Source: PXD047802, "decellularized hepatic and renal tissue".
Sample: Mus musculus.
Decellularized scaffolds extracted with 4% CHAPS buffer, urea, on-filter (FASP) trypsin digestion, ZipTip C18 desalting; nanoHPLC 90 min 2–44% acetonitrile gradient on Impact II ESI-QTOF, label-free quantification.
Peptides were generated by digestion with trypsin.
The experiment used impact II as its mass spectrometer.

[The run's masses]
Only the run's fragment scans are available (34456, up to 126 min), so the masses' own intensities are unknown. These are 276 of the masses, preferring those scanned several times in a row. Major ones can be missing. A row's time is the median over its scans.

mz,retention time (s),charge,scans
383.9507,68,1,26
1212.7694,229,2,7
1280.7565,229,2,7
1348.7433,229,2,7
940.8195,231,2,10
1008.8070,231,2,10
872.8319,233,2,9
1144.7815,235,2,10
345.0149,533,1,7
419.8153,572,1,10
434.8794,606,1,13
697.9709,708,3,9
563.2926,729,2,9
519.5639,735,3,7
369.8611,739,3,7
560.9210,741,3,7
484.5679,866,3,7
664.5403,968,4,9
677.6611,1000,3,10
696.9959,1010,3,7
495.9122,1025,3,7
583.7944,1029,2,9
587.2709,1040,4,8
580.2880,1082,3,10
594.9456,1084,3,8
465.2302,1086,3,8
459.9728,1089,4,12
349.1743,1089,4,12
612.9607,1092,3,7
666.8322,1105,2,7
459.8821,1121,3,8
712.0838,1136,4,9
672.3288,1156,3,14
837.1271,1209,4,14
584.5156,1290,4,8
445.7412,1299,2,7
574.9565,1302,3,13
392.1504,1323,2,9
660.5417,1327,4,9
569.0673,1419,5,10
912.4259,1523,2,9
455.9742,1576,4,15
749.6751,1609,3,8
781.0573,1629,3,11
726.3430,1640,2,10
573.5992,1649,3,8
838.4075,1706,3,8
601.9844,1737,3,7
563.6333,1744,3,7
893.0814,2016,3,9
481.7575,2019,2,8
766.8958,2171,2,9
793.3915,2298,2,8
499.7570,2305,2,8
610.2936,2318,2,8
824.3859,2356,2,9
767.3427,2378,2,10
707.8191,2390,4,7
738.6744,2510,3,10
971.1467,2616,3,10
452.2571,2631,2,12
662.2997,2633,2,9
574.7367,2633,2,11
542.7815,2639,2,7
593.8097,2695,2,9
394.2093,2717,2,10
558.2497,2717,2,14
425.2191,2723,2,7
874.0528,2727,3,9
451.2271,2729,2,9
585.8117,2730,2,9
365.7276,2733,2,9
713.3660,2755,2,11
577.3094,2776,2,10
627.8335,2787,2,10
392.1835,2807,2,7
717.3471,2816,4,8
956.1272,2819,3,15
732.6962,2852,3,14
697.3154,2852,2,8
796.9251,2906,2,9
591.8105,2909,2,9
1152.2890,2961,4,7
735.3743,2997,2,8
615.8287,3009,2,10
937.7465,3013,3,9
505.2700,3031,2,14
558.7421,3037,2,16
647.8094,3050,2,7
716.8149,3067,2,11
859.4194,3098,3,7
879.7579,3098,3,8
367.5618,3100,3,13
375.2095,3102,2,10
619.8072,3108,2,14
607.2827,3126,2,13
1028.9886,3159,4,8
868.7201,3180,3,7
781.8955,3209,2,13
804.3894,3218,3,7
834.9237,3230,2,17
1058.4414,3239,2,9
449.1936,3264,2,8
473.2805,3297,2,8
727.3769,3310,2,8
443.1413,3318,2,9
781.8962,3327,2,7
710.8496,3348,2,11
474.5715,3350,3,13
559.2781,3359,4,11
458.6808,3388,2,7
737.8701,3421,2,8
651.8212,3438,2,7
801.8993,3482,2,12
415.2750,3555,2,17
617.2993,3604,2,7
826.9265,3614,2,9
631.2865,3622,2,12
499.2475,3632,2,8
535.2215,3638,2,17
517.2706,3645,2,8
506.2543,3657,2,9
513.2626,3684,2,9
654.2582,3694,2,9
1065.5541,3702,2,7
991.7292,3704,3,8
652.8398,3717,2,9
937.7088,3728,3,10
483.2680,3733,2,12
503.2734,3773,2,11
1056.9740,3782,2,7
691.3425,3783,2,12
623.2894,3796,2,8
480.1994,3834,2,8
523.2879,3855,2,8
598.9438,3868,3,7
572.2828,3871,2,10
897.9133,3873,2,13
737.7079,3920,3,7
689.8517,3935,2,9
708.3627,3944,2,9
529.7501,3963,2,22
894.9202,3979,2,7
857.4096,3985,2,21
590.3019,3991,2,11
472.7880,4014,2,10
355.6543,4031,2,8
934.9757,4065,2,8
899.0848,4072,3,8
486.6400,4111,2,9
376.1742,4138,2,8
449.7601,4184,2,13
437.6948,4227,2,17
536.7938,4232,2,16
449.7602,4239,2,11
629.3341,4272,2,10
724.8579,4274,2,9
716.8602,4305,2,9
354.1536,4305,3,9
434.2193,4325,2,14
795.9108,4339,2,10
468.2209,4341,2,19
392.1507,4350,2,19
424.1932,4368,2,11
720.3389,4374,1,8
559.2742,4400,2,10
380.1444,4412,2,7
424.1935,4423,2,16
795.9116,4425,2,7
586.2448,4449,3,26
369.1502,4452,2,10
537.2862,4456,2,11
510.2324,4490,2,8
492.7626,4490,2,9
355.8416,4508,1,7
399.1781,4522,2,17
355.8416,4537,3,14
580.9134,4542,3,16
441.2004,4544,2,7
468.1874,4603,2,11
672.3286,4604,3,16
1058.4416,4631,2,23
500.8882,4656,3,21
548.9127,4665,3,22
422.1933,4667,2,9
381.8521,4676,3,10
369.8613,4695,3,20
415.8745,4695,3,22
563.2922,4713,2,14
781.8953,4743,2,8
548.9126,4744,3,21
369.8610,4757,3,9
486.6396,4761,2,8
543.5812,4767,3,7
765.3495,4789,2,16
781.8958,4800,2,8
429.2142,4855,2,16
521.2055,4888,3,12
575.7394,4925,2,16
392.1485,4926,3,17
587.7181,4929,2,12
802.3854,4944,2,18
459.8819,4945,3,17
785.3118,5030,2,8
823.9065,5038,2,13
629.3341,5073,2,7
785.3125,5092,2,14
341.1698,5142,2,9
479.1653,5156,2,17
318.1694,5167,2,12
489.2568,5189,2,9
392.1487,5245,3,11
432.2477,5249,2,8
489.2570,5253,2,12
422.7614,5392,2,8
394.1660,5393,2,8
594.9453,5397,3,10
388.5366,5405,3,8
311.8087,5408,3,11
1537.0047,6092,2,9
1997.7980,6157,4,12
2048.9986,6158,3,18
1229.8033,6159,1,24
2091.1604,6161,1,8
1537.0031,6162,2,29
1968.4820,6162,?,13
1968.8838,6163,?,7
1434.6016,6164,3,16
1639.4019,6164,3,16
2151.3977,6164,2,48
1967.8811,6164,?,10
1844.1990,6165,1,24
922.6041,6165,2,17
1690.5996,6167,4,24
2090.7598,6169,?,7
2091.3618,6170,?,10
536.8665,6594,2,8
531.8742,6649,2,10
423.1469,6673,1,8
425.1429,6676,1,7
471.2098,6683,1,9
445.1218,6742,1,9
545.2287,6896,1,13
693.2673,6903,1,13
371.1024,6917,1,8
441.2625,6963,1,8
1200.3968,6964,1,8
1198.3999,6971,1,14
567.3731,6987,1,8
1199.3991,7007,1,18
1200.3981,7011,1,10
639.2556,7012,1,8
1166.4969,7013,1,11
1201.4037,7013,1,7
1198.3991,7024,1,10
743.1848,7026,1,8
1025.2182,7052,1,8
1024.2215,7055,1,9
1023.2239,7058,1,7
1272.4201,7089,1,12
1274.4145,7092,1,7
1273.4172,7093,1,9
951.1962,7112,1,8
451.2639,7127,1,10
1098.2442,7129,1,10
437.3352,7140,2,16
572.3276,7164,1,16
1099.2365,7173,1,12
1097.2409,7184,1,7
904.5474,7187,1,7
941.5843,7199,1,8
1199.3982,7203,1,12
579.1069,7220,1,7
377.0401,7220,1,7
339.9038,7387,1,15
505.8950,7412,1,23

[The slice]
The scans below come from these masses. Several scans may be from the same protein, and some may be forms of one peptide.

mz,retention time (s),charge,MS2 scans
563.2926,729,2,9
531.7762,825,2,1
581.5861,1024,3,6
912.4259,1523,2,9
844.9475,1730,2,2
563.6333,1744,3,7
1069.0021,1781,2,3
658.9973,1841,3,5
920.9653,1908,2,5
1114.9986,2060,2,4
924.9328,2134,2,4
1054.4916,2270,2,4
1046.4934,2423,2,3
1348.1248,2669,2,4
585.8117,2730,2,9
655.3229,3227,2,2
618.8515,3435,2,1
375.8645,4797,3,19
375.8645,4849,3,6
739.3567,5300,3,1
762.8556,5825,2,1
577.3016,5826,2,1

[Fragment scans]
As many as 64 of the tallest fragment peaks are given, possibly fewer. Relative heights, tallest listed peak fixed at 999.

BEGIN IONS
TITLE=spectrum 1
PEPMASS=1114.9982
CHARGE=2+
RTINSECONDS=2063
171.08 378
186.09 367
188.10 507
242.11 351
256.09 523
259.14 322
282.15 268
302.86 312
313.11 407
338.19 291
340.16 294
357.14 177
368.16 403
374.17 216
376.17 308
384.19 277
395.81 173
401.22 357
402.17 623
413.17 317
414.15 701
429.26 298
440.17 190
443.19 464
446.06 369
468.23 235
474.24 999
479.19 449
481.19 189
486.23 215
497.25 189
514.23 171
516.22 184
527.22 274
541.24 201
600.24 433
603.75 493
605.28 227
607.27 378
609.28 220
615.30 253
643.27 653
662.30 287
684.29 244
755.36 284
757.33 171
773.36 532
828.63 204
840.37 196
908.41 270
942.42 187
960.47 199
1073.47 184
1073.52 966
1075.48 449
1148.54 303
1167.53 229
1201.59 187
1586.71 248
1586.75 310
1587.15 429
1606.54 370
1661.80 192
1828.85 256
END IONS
Ions assigned:
- 474.24: y4
- 605.28: y5
- 662.30: y6
- 960.47: y9
- 1073.52: y10
- 1201.59: y12
- 1586.71: y16
- 402.17: b5
- 643.27: b8
- 256.09: b3-H2O
- 313.11: b4-H2O
- 374.17: a5
Best match: GDTGAP[Oxidation]GAP[Oxidation]GSQGAP[Oxidation]GLQGMP[Oxidation]GER
Estimated confidence: 0.40
From: Collagen alpha-1(I) chain (Col1a1, P11087), if the peptide is right

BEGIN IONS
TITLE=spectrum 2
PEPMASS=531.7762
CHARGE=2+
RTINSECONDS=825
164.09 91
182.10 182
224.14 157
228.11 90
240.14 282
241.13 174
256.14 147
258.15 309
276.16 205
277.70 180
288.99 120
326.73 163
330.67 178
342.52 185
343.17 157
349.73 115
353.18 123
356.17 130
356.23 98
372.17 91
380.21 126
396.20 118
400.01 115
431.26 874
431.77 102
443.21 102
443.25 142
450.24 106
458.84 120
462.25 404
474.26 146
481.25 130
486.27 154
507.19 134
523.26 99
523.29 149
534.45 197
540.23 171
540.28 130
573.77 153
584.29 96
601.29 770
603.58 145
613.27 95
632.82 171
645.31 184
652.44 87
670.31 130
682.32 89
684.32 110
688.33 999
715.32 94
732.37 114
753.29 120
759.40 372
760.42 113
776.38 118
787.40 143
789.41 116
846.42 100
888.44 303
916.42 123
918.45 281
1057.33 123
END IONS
Ions assigned:
- 276.16: y2
- 486.27: b4
- 601.29: b5
- 688.33: b6
- 787.40: b7
- 258.15: y2-H2O
- 670.31: b6-H2O
- 759.40: a7
- 523.26: precursor-NH3²⁺
Best match: RETVDSVEK
Estimated confidence: 0.99
From: Laminin subunit beta-1 (Lamb1, P02469)

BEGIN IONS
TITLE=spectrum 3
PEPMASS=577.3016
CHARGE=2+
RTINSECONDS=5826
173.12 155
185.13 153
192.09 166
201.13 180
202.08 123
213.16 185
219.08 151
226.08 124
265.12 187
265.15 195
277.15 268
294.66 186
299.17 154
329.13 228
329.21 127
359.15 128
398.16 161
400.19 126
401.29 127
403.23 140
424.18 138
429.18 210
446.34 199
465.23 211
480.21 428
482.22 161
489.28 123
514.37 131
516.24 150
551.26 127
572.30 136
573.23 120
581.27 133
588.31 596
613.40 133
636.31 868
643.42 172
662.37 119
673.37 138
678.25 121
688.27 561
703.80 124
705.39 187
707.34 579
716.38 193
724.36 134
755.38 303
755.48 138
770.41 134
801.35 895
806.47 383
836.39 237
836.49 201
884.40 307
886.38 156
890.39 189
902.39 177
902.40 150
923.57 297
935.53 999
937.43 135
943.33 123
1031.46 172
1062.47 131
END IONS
Ions assigned:
- 401.29: y3
- 514.37: y4
- 643.42: y5
- 806.47: y6
- 935.53: y7
- 219.08: b2
Best match: SMEYEILIR
Estimated confidence: 0.85
From: Laminin subunit beta-1 (Lamb1, P02469)

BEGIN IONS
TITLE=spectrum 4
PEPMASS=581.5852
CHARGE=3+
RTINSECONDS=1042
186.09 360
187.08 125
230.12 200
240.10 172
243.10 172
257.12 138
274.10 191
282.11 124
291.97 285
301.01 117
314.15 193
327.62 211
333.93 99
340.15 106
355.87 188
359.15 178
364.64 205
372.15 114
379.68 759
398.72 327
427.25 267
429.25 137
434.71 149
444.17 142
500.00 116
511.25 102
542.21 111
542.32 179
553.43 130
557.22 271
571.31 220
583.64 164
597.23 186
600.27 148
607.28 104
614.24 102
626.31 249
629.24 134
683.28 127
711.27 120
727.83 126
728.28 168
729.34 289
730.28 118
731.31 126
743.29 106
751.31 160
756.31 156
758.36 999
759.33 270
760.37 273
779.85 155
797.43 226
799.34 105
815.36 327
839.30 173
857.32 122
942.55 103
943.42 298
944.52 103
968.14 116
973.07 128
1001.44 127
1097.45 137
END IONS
Ions assigned:
- 758.36: y7
- 379.68: y7²⁺
- 444.17: b5
- 557.22: b6
- 614.24: b7
- 743.29: b8
- 857.32: b9
- 282.11: b3-H2O
- 372.15: internal-ENGA
Best match: GEP[Oxidation]GSP[Oxidation]GENGAP[Oxidation]GQMGPR
Estimated confidence: 0.30
Other candidates: GEP[Oxidation]GSP[Oxidation]GENGAPGQM[Oxidation]GPR 0.10
From: Collagen alpha-1(I) chain (Col1a1, P11087), if the peptide is right

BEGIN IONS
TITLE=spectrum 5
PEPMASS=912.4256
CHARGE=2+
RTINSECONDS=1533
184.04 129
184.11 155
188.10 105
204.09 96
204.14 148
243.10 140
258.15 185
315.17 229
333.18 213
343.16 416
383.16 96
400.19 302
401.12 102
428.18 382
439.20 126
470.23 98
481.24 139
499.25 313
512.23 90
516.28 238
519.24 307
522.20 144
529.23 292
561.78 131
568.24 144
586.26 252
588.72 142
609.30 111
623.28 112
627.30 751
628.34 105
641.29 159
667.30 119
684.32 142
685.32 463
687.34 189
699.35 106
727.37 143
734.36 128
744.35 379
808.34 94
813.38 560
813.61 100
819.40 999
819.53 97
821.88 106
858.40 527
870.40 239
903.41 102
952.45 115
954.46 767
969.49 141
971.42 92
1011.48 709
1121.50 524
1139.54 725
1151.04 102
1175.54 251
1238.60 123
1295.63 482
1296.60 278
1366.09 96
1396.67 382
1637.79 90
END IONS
Ions assigned:
- 333.18: y3
- 519.24: y5
- 687.34: y7
- 744.35: y8
- 954.46: y10
- 1011.48: y11
- 1139.54: y12
- 1238.60: y13
- 1295.63: y14
- 1396.67: y15
- 734.36: y16²⁺
- 1637.79: y18
- 819.40: y18²⁺
- 428.18: b5
- 529.23: b6
- 685.32: b8
- 813.38: b9
- 870.40: b10
- 315.17: y3-H2O
- 568.24: b7-H2O
- 667.30: b8-H2O
- 903.41: precursor-H2O²⁺
- 243.10: internal-EP[Oxidation]
- 258.15: internal-TGV
- 343.16: internal-P[Oxidation]GAT
- 499.25: internal-P[Oxidation]GATGV
Best match: GEP[Oxidation]GATGVQGPP[Oxidation]GPAGEEGK
Estimated confidence: 0.70
From: Collagen alpha-1(I) chain (Col1a1, P11087), if the peptide is right

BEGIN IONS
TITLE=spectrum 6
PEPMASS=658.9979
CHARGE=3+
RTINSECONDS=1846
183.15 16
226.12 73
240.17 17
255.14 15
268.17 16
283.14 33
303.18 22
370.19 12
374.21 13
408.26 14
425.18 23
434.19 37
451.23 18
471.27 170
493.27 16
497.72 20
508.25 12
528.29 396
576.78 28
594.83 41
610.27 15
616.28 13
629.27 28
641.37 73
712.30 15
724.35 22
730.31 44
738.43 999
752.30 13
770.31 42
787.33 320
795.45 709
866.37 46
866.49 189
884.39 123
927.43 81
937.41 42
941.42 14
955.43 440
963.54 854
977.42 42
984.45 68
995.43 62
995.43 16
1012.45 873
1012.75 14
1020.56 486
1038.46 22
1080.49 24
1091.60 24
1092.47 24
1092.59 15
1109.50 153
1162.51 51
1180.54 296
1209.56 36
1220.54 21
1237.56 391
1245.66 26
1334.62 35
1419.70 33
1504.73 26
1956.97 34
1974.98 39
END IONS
Ions assigned:
- 303.18: y3
- 374.21: y4
- 471.27: y5
- 528.29: y6
- 641.37: y7
- 738.43: y8
- 795.45: y9
- 866.49: y10
- 963.54: y11
- 1020.56: y12
- 1091.60: y13
- 594.83: y14²⁺
- 1245.66: y15
- 629.27: b6
- 730.31: b7
- 787.33: b8
- 884.39: b9
- 955.43: b10
- 1012.45: b11
- 1109.50: b12
- 1180.54: b13
- 1237.56: b14
- 1334.62: b15
- 724.35: b16²⁺
- 1504.73: b17
- 712.30: b7-H2O
- 770.31: b8-NH3
- 866.37: b9-H2O
- 937.41: b10-H2O
- 995.43: b11-NH3
- 497.72: b11-H2O²⁺
- 1092.47: b12-NH3
- 1220.54: b14-NH3
- 610.27: b14-H2O²⁺
- 927.43: a10
- 984.45: a11
- 1209.56: a14
- 1974.98: precursor
- 226.12: internal-GPA
- 268.17: internal-GPI
- 283.14: internal-GPAG
- 451.23: internal-PAGPAG
Best match: NGDRGETGPAGPAGPIGPAGAR
Estimated confidence: 0.99
From: Collagen alpha-1(I) chain (Col1a1, P11087)

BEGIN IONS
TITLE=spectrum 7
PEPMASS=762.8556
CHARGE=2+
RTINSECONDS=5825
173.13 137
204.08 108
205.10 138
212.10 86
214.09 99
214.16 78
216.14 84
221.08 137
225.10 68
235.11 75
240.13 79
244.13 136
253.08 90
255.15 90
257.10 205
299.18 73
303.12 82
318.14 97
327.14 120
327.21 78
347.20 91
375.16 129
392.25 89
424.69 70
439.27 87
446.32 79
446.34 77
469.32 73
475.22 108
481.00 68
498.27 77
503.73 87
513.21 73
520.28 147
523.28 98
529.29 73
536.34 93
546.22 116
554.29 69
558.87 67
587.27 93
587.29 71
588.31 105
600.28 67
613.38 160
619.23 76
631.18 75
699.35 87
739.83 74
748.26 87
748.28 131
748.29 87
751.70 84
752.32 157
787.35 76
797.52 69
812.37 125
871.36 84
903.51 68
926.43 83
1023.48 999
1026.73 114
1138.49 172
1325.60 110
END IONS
Ions assigned:
- 520.28: y4
- 812.37: y6
- 926.43: y7
- 1023.48: y8
- 1138.49: y9
- 503.73: y8-NH3²⁺
- 173.13: a2
- 513.21: internal-WDPN
Best match: SIWDPNYEEFPK
Estimated confidence: 0.75
From: Sodium-dependent neutral amino acid transporter B(0)AT1 (Slc6a19, Q9D687), if the peptide is right

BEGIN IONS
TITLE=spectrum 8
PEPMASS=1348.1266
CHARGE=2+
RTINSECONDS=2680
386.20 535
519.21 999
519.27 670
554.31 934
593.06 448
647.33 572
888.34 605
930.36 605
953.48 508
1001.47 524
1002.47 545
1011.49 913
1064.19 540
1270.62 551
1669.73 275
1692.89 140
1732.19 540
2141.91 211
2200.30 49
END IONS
Ions assigned: nothing assigned
Best match: unknown

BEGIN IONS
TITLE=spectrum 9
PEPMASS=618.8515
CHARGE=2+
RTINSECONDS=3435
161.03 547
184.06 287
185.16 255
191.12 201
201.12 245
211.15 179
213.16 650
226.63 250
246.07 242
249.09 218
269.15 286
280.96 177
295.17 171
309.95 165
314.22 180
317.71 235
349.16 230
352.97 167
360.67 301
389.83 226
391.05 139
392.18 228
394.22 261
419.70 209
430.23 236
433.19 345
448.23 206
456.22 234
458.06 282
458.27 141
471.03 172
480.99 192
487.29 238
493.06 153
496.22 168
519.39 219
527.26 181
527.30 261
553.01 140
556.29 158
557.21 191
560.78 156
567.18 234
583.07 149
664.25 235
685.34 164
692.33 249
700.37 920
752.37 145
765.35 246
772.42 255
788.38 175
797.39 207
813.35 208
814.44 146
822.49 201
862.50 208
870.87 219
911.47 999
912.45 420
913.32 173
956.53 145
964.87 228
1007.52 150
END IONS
Ions assigned:
- 700.37: y6
- 911.47: y8
- 456.22: y8²⁺
- 213.16: b2
- 797.39: y7-NH3
- 1007.52: y9-NH3
- 185.16: a2
Best match: LVLPNPGLEER
Estimated confidence: 0.90
From: Sodium-dependent neutral amino acid transporter B(0)AT1 (Slc6a19, Q9D687)

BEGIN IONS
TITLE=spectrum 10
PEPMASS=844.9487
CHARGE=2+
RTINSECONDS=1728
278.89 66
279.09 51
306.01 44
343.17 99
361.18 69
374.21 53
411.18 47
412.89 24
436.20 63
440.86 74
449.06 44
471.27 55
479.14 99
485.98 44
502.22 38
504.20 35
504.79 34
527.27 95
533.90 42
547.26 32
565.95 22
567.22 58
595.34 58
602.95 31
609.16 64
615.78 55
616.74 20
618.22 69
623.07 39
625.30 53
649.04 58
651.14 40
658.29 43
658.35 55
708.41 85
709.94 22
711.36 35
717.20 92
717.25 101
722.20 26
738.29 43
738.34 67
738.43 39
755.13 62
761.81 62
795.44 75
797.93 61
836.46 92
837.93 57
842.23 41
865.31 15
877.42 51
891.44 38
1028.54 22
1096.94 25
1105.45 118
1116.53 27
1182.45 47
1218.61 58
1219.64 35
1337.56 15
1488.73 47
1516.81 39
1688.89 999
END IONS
Against scan 6, the neutral mass is about 286.09 Da lighter. Recurring here: scan 6's y4, y5, y8 and y9. Moved by the same mass: that scan's b6 to 343.17 (b3 here).
Ions assigned:
- 374.21: y4
- 471.27: y5
- 738.43: y8
- 795.44: y9
- 343.17: b3
- 1218.61: b14
- 658.35: b15²⁺
- 877.42: b10-NH3
- 1688.89: precursor
Best match: RGETGPAGPAGPIGPAGAR
Estimated confidence: 0.55
From: Collagen alpha-1(I) chain (Col1a1, P11087), if the peptide is right

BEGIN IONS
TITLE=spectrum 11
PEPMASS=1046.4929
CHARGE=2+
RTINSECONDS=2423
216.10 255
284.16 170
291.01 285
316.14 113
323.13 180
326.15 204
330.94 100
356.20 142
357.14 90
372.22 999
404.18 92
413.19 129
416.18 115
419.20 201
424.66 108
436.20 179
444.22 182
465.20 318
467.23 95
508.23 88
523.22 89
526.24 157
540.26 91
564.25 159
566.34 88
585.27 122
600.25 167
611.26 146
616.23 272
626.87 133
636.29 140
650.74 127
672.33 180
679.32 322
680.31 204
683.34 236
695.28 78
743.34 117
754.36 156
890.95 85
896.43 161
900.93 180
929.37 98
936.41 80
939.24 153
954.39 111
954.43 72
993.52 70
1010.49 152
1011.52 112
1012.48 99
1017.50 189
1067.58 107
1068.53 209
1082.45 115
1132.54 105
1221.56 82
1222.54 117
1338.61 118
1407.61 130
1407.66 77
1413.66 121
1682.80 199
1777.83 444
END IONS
Ions assigned:
- 372.22: y4
- 672.33: y7
- 1010.49: y11
- 1413.66: y16
- 1777.83: y20
- 954.43: b11
- 936.41: b11-H2O
Best match: GEAGPP[Oxidation]GPAGFAGPP[Oxidation]GADGQPGAK
Estimated confidence: 0.35
From: Collagen alpha-1(I) chain (Col1a1, P11087), if the peptide is right

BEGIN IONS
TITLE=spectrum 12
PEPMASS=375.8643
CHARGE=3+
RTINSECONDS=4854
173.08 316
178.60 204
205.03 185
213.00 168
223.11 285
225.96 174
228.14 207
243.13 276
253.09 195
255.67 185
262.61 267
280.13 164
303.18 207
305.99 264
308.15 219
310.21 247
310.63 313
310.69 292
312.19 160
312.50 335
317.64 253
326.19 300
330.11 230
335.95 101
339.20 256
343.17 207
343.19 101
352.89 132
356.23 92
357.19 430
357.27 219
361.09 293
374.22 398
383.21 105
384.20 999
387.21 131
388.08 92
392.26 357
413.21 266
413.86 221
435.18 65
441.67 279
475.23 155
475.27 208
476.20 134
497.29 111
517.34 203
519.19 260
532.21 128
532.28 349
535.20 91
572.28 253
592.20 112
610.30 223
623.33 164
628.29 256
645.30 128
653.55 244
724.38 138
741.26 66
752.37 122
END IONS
Ions assigned:
- 303.18: y3
- 374.22: y4
- 475.27: y5
- 532.28: y6
- 384.20: b4
- 752.37: b8
- 357.19: y4-NH3
- 628.29: y7-NH3
- 724.38: y8-H2O
- 343.17: internal-P[Oxidation]GTA
Best match: GRP[Oxidation]GPP[Oxidation]GTAGAR
Estimated confidence: 0.35
From: Collagen alpha-1(I) chain (Col1a1, P11087), if the peptide is right

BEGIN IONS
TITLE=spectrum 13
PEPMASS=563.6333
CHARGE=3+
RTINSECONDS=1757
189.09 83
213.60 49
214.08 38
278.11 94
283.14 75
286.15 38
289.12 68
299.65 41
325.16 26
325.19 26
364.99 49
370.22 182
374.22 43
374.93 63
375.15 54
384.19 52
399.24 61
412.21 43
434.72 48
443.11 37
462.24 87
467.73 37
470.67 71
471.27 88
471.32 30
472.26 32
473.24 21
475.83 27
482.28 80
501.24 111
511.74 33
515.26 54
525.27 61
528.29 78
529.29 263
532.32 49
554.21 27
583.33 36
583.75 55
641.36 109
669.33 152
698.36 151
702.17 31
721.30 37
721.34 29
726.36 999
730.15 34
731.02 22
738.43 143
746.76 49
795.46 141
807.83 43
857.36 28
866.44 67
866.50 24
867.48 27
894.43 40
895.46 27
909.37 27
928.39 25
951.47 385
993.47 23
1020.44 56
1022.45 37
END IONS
Compared with scan 6, the neutral mass is about 286.09 Da lighter. The peaks in common include that scan's y4, y5, y6, y7, y8, y9 and y10. Moved by the same mass: scan 6's b8 to 501.24 (b5 here), b10 to 669.33 (b7 here), b11 to 726.36 (b8 here), b13 to 894.43 (b10 here), b14 to 951.47 (b11 here).
Ions assigned:
- 374.22: y4
- 471.27: y5
- 528.29: y6
- 641.36: y7
- 738.43: y8
- 795.46: y9
- 866.50: y10
- 482.28: y11²⁺
- 501.24: b5
- 299.65: b6²⁺
- 669.33: b7
- 726.36: b8
- 412.21: b9²⁺
- 894.43: b10
- 951.47: b11
- 286.15: y3-NH3
- 325.16: b3-H2O
- 213.60: b4-H2O²⁺
- 467.73: b11-NH3²⁺
- 283.14: internal-GPAG
- 325.19: internal-GPIG
Best match: RGETGPAGPAGPIGPAGAR
Estimated confidence: 0.99
From: Collagen alpha-1(I) chain (Col1a1, P11087)

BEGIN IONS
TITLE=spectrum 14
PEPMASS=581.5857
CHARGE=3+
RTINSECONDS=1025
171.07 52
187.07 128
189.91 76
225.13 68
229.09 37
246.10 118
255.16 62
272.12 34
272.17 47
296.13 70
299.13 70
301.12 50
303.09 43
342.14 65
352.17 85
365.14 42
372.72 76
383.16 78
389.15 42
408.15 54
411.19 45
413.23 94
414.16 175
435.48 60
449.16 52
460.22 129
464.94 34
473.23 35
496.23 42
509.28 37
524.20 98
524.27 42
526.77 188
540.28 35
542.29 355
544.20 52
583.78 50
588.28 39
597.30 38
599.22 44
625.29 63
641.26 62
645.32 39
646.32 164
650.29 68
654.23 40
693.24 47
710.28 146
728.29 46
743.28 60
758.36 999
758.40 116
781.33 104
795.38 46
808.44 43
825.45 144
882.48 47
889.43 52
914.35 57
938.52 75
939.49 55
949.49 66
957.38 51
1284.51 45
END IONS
Ions assigned: nothing assigned
Best match: unassigned

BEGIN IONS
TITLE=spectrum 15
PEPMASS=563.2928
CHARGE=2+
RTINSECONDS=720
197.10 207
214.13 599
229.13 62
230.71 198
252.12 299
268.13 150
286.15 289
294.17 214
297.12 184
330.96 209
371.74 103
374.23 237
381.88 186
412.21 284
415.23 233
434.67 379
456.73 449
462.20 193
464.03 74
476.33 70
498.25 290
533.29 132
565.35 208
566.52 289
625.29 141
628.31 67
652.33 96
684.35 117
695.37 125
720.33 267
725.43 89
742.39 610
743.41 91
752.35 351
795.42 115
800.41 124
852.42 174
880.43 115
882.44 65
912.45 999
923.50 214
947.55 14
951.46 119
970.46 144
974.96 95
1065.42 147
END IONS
Ions assigned:
- 742.39: y8
- 912.45: y10
- 456.73: y10²⁺
- 214.13: b2
- 752.35: b8
- 412.21: b9²⁺
- 880.43: b10
- 951.46: b11
- 229.13: y2-NH3
- 286.15: y3-NH3
- 628.31: y7-NH3
- 197.10: b2-NH3
- 268.13: internal-P[Oxidation]GP
Best match: GRP[Oxidation]GPP[Oxidation]GTAGAR
Estimated confidence: 0.65
From: Collagen alpha-1(I) chain (Col1a1, P11087), if the peptide is right

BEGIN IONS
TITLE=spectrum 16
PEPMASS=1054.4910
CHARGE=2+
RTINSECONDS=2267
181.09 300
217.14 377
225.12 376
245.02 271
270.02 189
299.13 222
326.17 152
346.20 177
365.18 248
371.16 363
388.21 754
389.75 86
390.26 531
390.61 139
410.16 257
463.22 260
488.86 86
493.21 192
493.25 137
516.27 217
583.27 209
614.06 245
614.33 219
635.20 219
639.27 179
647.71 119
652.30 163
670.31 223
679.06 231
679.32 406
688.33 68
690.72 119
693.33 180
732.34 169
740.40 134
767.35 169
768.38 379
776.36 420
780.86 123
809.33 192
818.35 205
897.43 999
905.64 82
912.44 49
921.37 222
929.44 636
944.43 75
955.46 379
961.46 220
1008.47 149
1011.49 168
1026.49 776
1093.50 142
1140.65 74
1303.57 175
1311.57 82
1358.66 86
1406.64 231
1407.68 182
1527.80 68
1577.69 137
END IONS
Ions assigned:
- 388.21: y4
- 516.27: y5
- 688.33: y7
- 929.44: y10
- 1026.49: y11
- 1358.66: y15
- 897.43: y20²⁺
- 961.46: y22²⁺
- 679.32: b8
- 670.31: y7-H2O
- 1008.47: y11-H2O
- 732.34: b9-H2O
- 299.13: internal-GQP[Oxidation]
Best match: GEAGPP[Oxidation]GPAGFAGPP[Oxidation]GADGQP[Oxidation]GAK
Estimated confidence: 0.35
From: Collagen alpha-1(I) chain (Col1a1, P11087), if the peptide is right

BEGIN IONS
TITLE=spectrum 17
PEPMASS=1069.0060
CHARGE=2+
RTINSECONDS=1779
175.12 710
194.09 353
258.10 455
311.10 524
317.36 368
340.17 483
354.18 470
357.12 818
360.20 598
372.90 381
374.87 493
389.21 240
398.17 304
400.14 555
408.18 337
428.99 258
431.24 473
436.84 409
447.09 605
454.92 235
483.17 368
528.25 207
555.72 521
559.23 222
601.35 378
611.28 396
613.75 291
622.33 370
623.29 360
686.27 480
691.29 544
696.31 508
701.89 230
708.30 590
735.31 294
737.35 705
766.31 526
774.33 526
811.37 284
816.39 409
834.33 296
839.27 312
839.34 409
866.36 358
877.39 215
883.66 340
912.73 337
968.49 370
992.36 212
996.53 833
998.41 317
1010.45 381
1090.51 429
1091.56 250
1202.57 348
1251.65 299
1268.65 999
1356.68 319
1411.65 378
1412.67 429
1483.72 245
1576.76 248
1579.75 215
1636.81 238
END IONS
Ions assigned:
- 175.12: y1
- 360.20: y3
- 431.24: y4
- 601.35: y6
- 996.53: y10
- 1251.65: y13
- 1636.81: y18
Best match: GSP[Oxidation]GADGP[Oxidation]AGSPGTP[Oxidation]GPQGIAGQR
Estimated confidence: 0.20
Other candidates: GSP[Oxidation]GADGPAGSP[Oxidation]GTP[Oxidation]GPQGIAGQR 0.15
From: Collagen alpha-1(I) chain (Col1a1, P11087), if the peptide is right

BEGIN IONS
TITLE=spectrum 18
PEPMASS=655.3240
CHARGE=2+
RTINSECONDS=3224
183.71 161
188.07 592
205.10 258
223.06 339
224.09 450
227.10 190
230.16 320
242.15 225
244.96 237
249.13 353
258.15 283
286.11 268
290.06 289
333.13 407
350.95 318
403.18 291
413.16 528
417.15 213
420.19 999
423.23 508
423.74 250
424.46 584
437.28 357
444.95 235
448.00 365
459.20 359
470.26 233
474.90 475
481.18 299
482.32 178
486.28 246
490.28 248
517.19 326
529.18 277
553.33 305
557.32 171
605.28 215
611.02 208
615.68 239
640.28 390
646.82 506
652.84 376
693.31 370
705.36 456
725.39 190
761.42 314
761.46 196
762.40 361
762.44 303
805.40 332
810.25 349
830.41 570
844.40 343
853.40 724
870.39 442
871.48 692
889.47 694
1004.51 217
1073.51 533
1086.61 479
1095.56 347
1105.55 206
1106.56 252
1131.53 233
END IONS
Ions assigned:
- 423.23: y3
- 761.42: y6
- 889.47: y7
- 1004.51: y8
- 1105.55: y9
- 205.10: b2
- 871.48: y7-H2O
- 870.39: b8-NH3
- 646.82: precursor-NH3²⁺
Best match: GFTDQPQLFEK
Estimated confidence: 0.99
From: Protein disulfide-isomerase A2 (Pdia2, D3Z6P0)

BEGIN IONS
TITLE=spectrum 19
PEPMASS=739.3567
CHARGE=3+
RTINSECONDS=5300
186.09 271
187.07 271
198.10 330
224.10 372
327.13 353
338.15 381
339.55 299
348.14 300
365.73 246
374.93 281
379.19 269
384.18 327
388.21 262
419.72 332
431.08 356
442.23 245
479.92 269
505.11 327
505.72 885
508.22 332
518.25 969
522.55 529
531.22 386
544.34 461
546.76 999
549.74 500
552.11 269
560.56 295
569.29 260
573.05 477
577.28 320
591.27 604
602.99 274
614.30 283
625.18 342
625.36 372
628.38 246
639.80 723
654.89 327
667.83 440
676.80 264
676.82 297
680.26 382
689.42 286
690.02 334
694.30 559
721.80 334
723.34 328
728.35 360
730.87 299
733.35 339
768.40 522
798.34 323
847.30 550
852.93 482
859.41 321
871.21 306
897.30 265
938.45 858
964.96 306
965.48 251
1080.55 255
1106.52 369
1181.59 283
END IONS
Ions assigned: nothing assigned
Best match: unidentified

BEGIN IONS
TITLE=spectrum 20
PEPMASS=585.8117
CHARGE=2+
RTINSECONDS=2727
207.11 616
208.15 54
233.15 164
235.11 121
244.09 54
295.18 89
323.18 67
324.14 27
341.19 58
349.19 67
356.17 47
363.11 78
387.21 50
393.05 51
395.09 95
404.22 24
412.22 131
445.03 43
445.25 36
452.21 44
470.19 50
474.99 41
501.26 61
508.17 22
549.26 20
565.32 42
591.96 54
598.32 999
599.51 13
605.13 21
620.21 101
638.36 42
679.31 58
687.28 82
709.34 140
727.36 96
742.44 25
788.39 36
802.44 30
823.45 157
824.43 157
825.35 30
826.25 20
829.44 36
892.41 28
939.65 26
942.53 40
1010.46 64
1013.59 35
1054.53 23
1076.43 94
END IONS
Ions assigned:
- 404.22: y3
- 501.26: y4
- 598.32: y5
- 412.22: y7²⁺
- 235.11: b2
- 445.25: b4
- 709.34: y6-NH3
- 207.11: a2
- 452.21: internal-PPQE
Best match: SFLPQPPQEK
Estimated confidence: 0.99
From: Collagen alpha-1(I) chain (Col1a1, P11087)

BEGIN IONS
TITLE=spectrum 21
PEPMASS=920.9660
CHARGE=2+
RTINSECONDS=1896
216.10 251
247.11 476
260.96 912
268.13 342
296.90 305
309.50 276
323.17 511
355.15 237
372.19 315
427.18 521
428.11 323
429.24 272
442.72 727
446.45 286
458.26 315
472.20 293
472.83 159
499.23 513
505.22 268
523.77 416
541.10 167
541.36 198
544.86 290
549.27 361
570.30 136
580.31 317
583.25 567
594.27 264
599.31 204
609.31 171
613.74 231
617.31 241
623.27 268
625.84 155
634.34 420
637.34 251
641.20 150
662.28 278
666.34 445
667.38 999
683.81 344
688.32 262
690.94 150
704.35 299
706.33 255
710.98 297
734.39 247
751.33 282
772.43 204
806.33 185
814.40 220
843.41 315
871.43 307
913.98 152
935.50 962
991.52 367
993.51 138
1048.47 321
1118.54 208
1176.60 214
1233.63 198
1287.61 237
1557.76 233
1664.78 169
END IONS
Ions assigned:
- 667.38: y7
- 991.52: y11
- 1176.60: y13
- 1233.63: y14
- 617.31: y14²⁺
- 871.43: y20²⁺
Best match: VGPP[Oxidation]GPSGNAGPP[Oxidation]GPP[Oxidation]GPVGK
Estimated confidence: 0.30
From: Collagen alpha-1(I) chain (Col1a1, P11087), if the peptide is right

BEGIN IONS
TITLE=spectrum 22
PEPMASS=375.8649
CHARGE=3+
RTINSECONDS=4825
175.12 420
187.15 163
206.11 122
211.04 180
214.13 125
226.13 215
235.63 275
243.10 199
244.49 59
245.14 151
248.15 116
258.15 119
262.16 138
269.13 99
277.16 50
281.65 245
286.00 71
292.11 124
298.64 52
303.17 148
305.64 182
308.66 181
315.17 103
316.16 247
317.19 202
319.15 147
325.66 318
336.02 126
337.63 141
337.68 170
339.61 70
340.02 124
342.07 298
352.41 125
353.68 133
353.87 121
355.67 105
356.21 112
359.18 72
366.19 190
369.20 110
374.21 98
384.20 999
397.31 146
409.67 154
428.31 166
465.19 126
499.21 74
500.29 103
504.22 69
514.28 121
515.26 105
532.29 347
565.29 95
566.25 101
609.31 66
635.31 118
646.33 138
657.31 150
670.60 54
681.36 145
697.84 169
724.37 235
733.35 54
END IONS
Ions assigned:
- 175.12: y1
- 303.17: y3
- 374.21: y4
- 532.29: y6
- 214.13: b2
- 384.20: b4
- 514.28: y6-H2O
- 515.26: y6-NH3
- 724.37: y8-H2O
- 366.19: b4-H2O
Best match: GRP[Oxidation]GPP[Oxidation]GTAGAR
Estimated confidence: 0.45
Other candidates: GRP[Oxidation]GP[Oxidation]PGTAGAR 0.20
From: Collagen alpha-1(I) chain (Col1a1, P11087), if the peptide is right

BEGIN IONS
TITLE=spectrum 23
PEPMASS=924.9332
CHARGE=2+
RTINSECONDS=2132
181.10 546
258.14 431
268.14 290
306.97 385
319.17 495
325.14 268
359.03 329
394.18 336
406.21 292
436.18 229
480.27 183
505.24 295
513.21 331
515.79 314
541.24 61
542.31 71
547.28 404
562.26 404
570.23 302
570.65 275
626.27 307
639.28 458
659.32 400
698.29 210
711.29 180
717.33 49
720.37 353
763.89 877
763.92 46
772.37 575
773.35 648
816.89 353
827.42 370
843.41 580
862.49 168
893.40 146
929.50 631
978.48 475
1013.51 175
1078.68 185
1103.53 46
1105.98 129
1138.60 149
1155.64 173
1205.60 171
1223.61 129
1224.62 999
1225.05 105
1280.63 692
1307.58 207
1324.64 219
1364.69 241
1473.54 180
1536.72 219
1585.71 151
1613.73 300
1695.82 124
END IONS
Ions assigned:
- 319.17: y3
- 505.24: y5
- 772.37: y8
- 843.41: y9
- 1013.51: y11
- 1223.61: y13
- 1280.63: y14
- 626.27: b7
- 893.40: b10
- 1205.60: y13-H2O
- 659.32: b8-CH4SO
Best match: GPP[Oxidation]GPM[Oxidation]GPP[Oxidation]GLAGPP[Oxidation]GESGR
Estimated confidence: 0.15
Other candidates: GPP[Oxidation]GP[Oxidation]MGPP[Oxidation]GLAGPP[Oxidation]GESGR 0.10; GP[Oxidation]P[Oxidation]GPMGPP[Oxidation]GLAGPP[Oxidation]GESGR 0.10
From: Collagen alpha-1(I) chain (Col1a1, P11087), if the peptide is right

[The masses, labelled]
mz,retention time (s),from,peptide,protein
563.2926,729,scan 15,GRP[Oxidation]GPP[Oxidation]GTAGAR (uncertain),"Col1a1, if the peptide is right"
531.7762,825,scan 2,RETVDSVEK,Lamb1
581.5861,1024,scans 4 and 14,GEP[Oxidation]GSP[Oxidation]GENGAP[Oxidation]GQMGPR (only a guess),"Col1a1, if the peptide is right"
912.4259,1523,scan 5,GEP[Oxidation]GATGVQGPP[Oxidation]GPAGEEGK (uncertain),"Col1a1, if the peptide is right"
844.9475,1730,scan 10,RGETGPAGPAGPIGPAGAR (uncertain),"Col1a1, if the peptide is right"
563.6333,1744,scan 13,RGETGPAGPAGPIGPAGAR,Col1a1
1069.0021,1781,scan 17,GSP[Oxidation]GADGP[Oxidation]AGSPGTP[Oxidation]GPQGIAGQR (only a guess),"Col1a1, if the peptide is right"
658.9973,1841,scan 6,NGDRGETGPAGPAGPIGPAGAR,Col1a1
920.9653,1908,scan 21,VGPP[Oxidation]GPSGNAGPP[Oxidation]GPP[Oxidation]GPVGK (only a guess),"Col1a1, if the peptide is right"
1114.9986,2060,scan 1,GDTGAP[Oxidation]GAP[Oxidation]GSQGAP[Oxidation]GLQGMP[Oxidation]GER (only a guess),"Col1a1, if the peptide is right"
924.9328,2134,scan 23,GPP[Oxidation]GPM[Oxidation]GPP[Oxidation]GLAGPP[Oxidation]GESGR (only a guess),"Col1a1, if the peptide is right"
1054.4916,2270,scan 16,GEAGPP[Oxidation]GPAGFAGPP[Oxidation]GADGQP[Oxidation]GAK (only a guess),"Col1a1, if the peptide is right"
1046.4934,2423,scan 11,GEAGPP[Oxidation]GPAGFAGPP[Oxidation]GADGQPGAK (only a guess),"Col1a1, if the peptide is right"
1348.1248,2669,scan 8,unknown,-
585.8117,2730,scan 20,SFLPQPPQEK,Col1a1
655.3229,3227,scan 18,GFTDQPQLFEK,Pdia2
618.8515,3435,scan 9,LVLPNPGLEER,Slc6a19
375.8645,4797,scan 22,GRP[Oxidation]GPP[Oxidation]GTAGAR (only a guess),"Col1a1, if the peptide is right"
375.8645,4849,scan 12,GRP[Oxidation]GPP[Oxidation]GTAGAR (only a guess),"Col1a1, if the peptide is right"
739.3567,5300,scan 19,unknown,-
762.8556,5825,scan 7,SIWDPNYEEFPK (uncertain),"Slc6a19, if the peptide is right"
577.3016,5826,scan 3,SMEYEILIR,Lamb1

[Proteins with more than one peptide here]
- Scans 2 and 3: 2 peptides of Laminin subunit beta-1 (Lamb1, P02469). These scans cover residues 607-615 and 1217-1225 of its 1786 residues.
- Scans 6, 13 and 20: 3 peptides of Collagen alpha-1(I) chain (Col1a1, P11087). These scans cover residues 1052-1073 and 1188-1197 of its 1453 residues. Scans 1, 4, 5, 10, 11, 12, 15, 16, 17, 21, 22 and 23 may belong here too.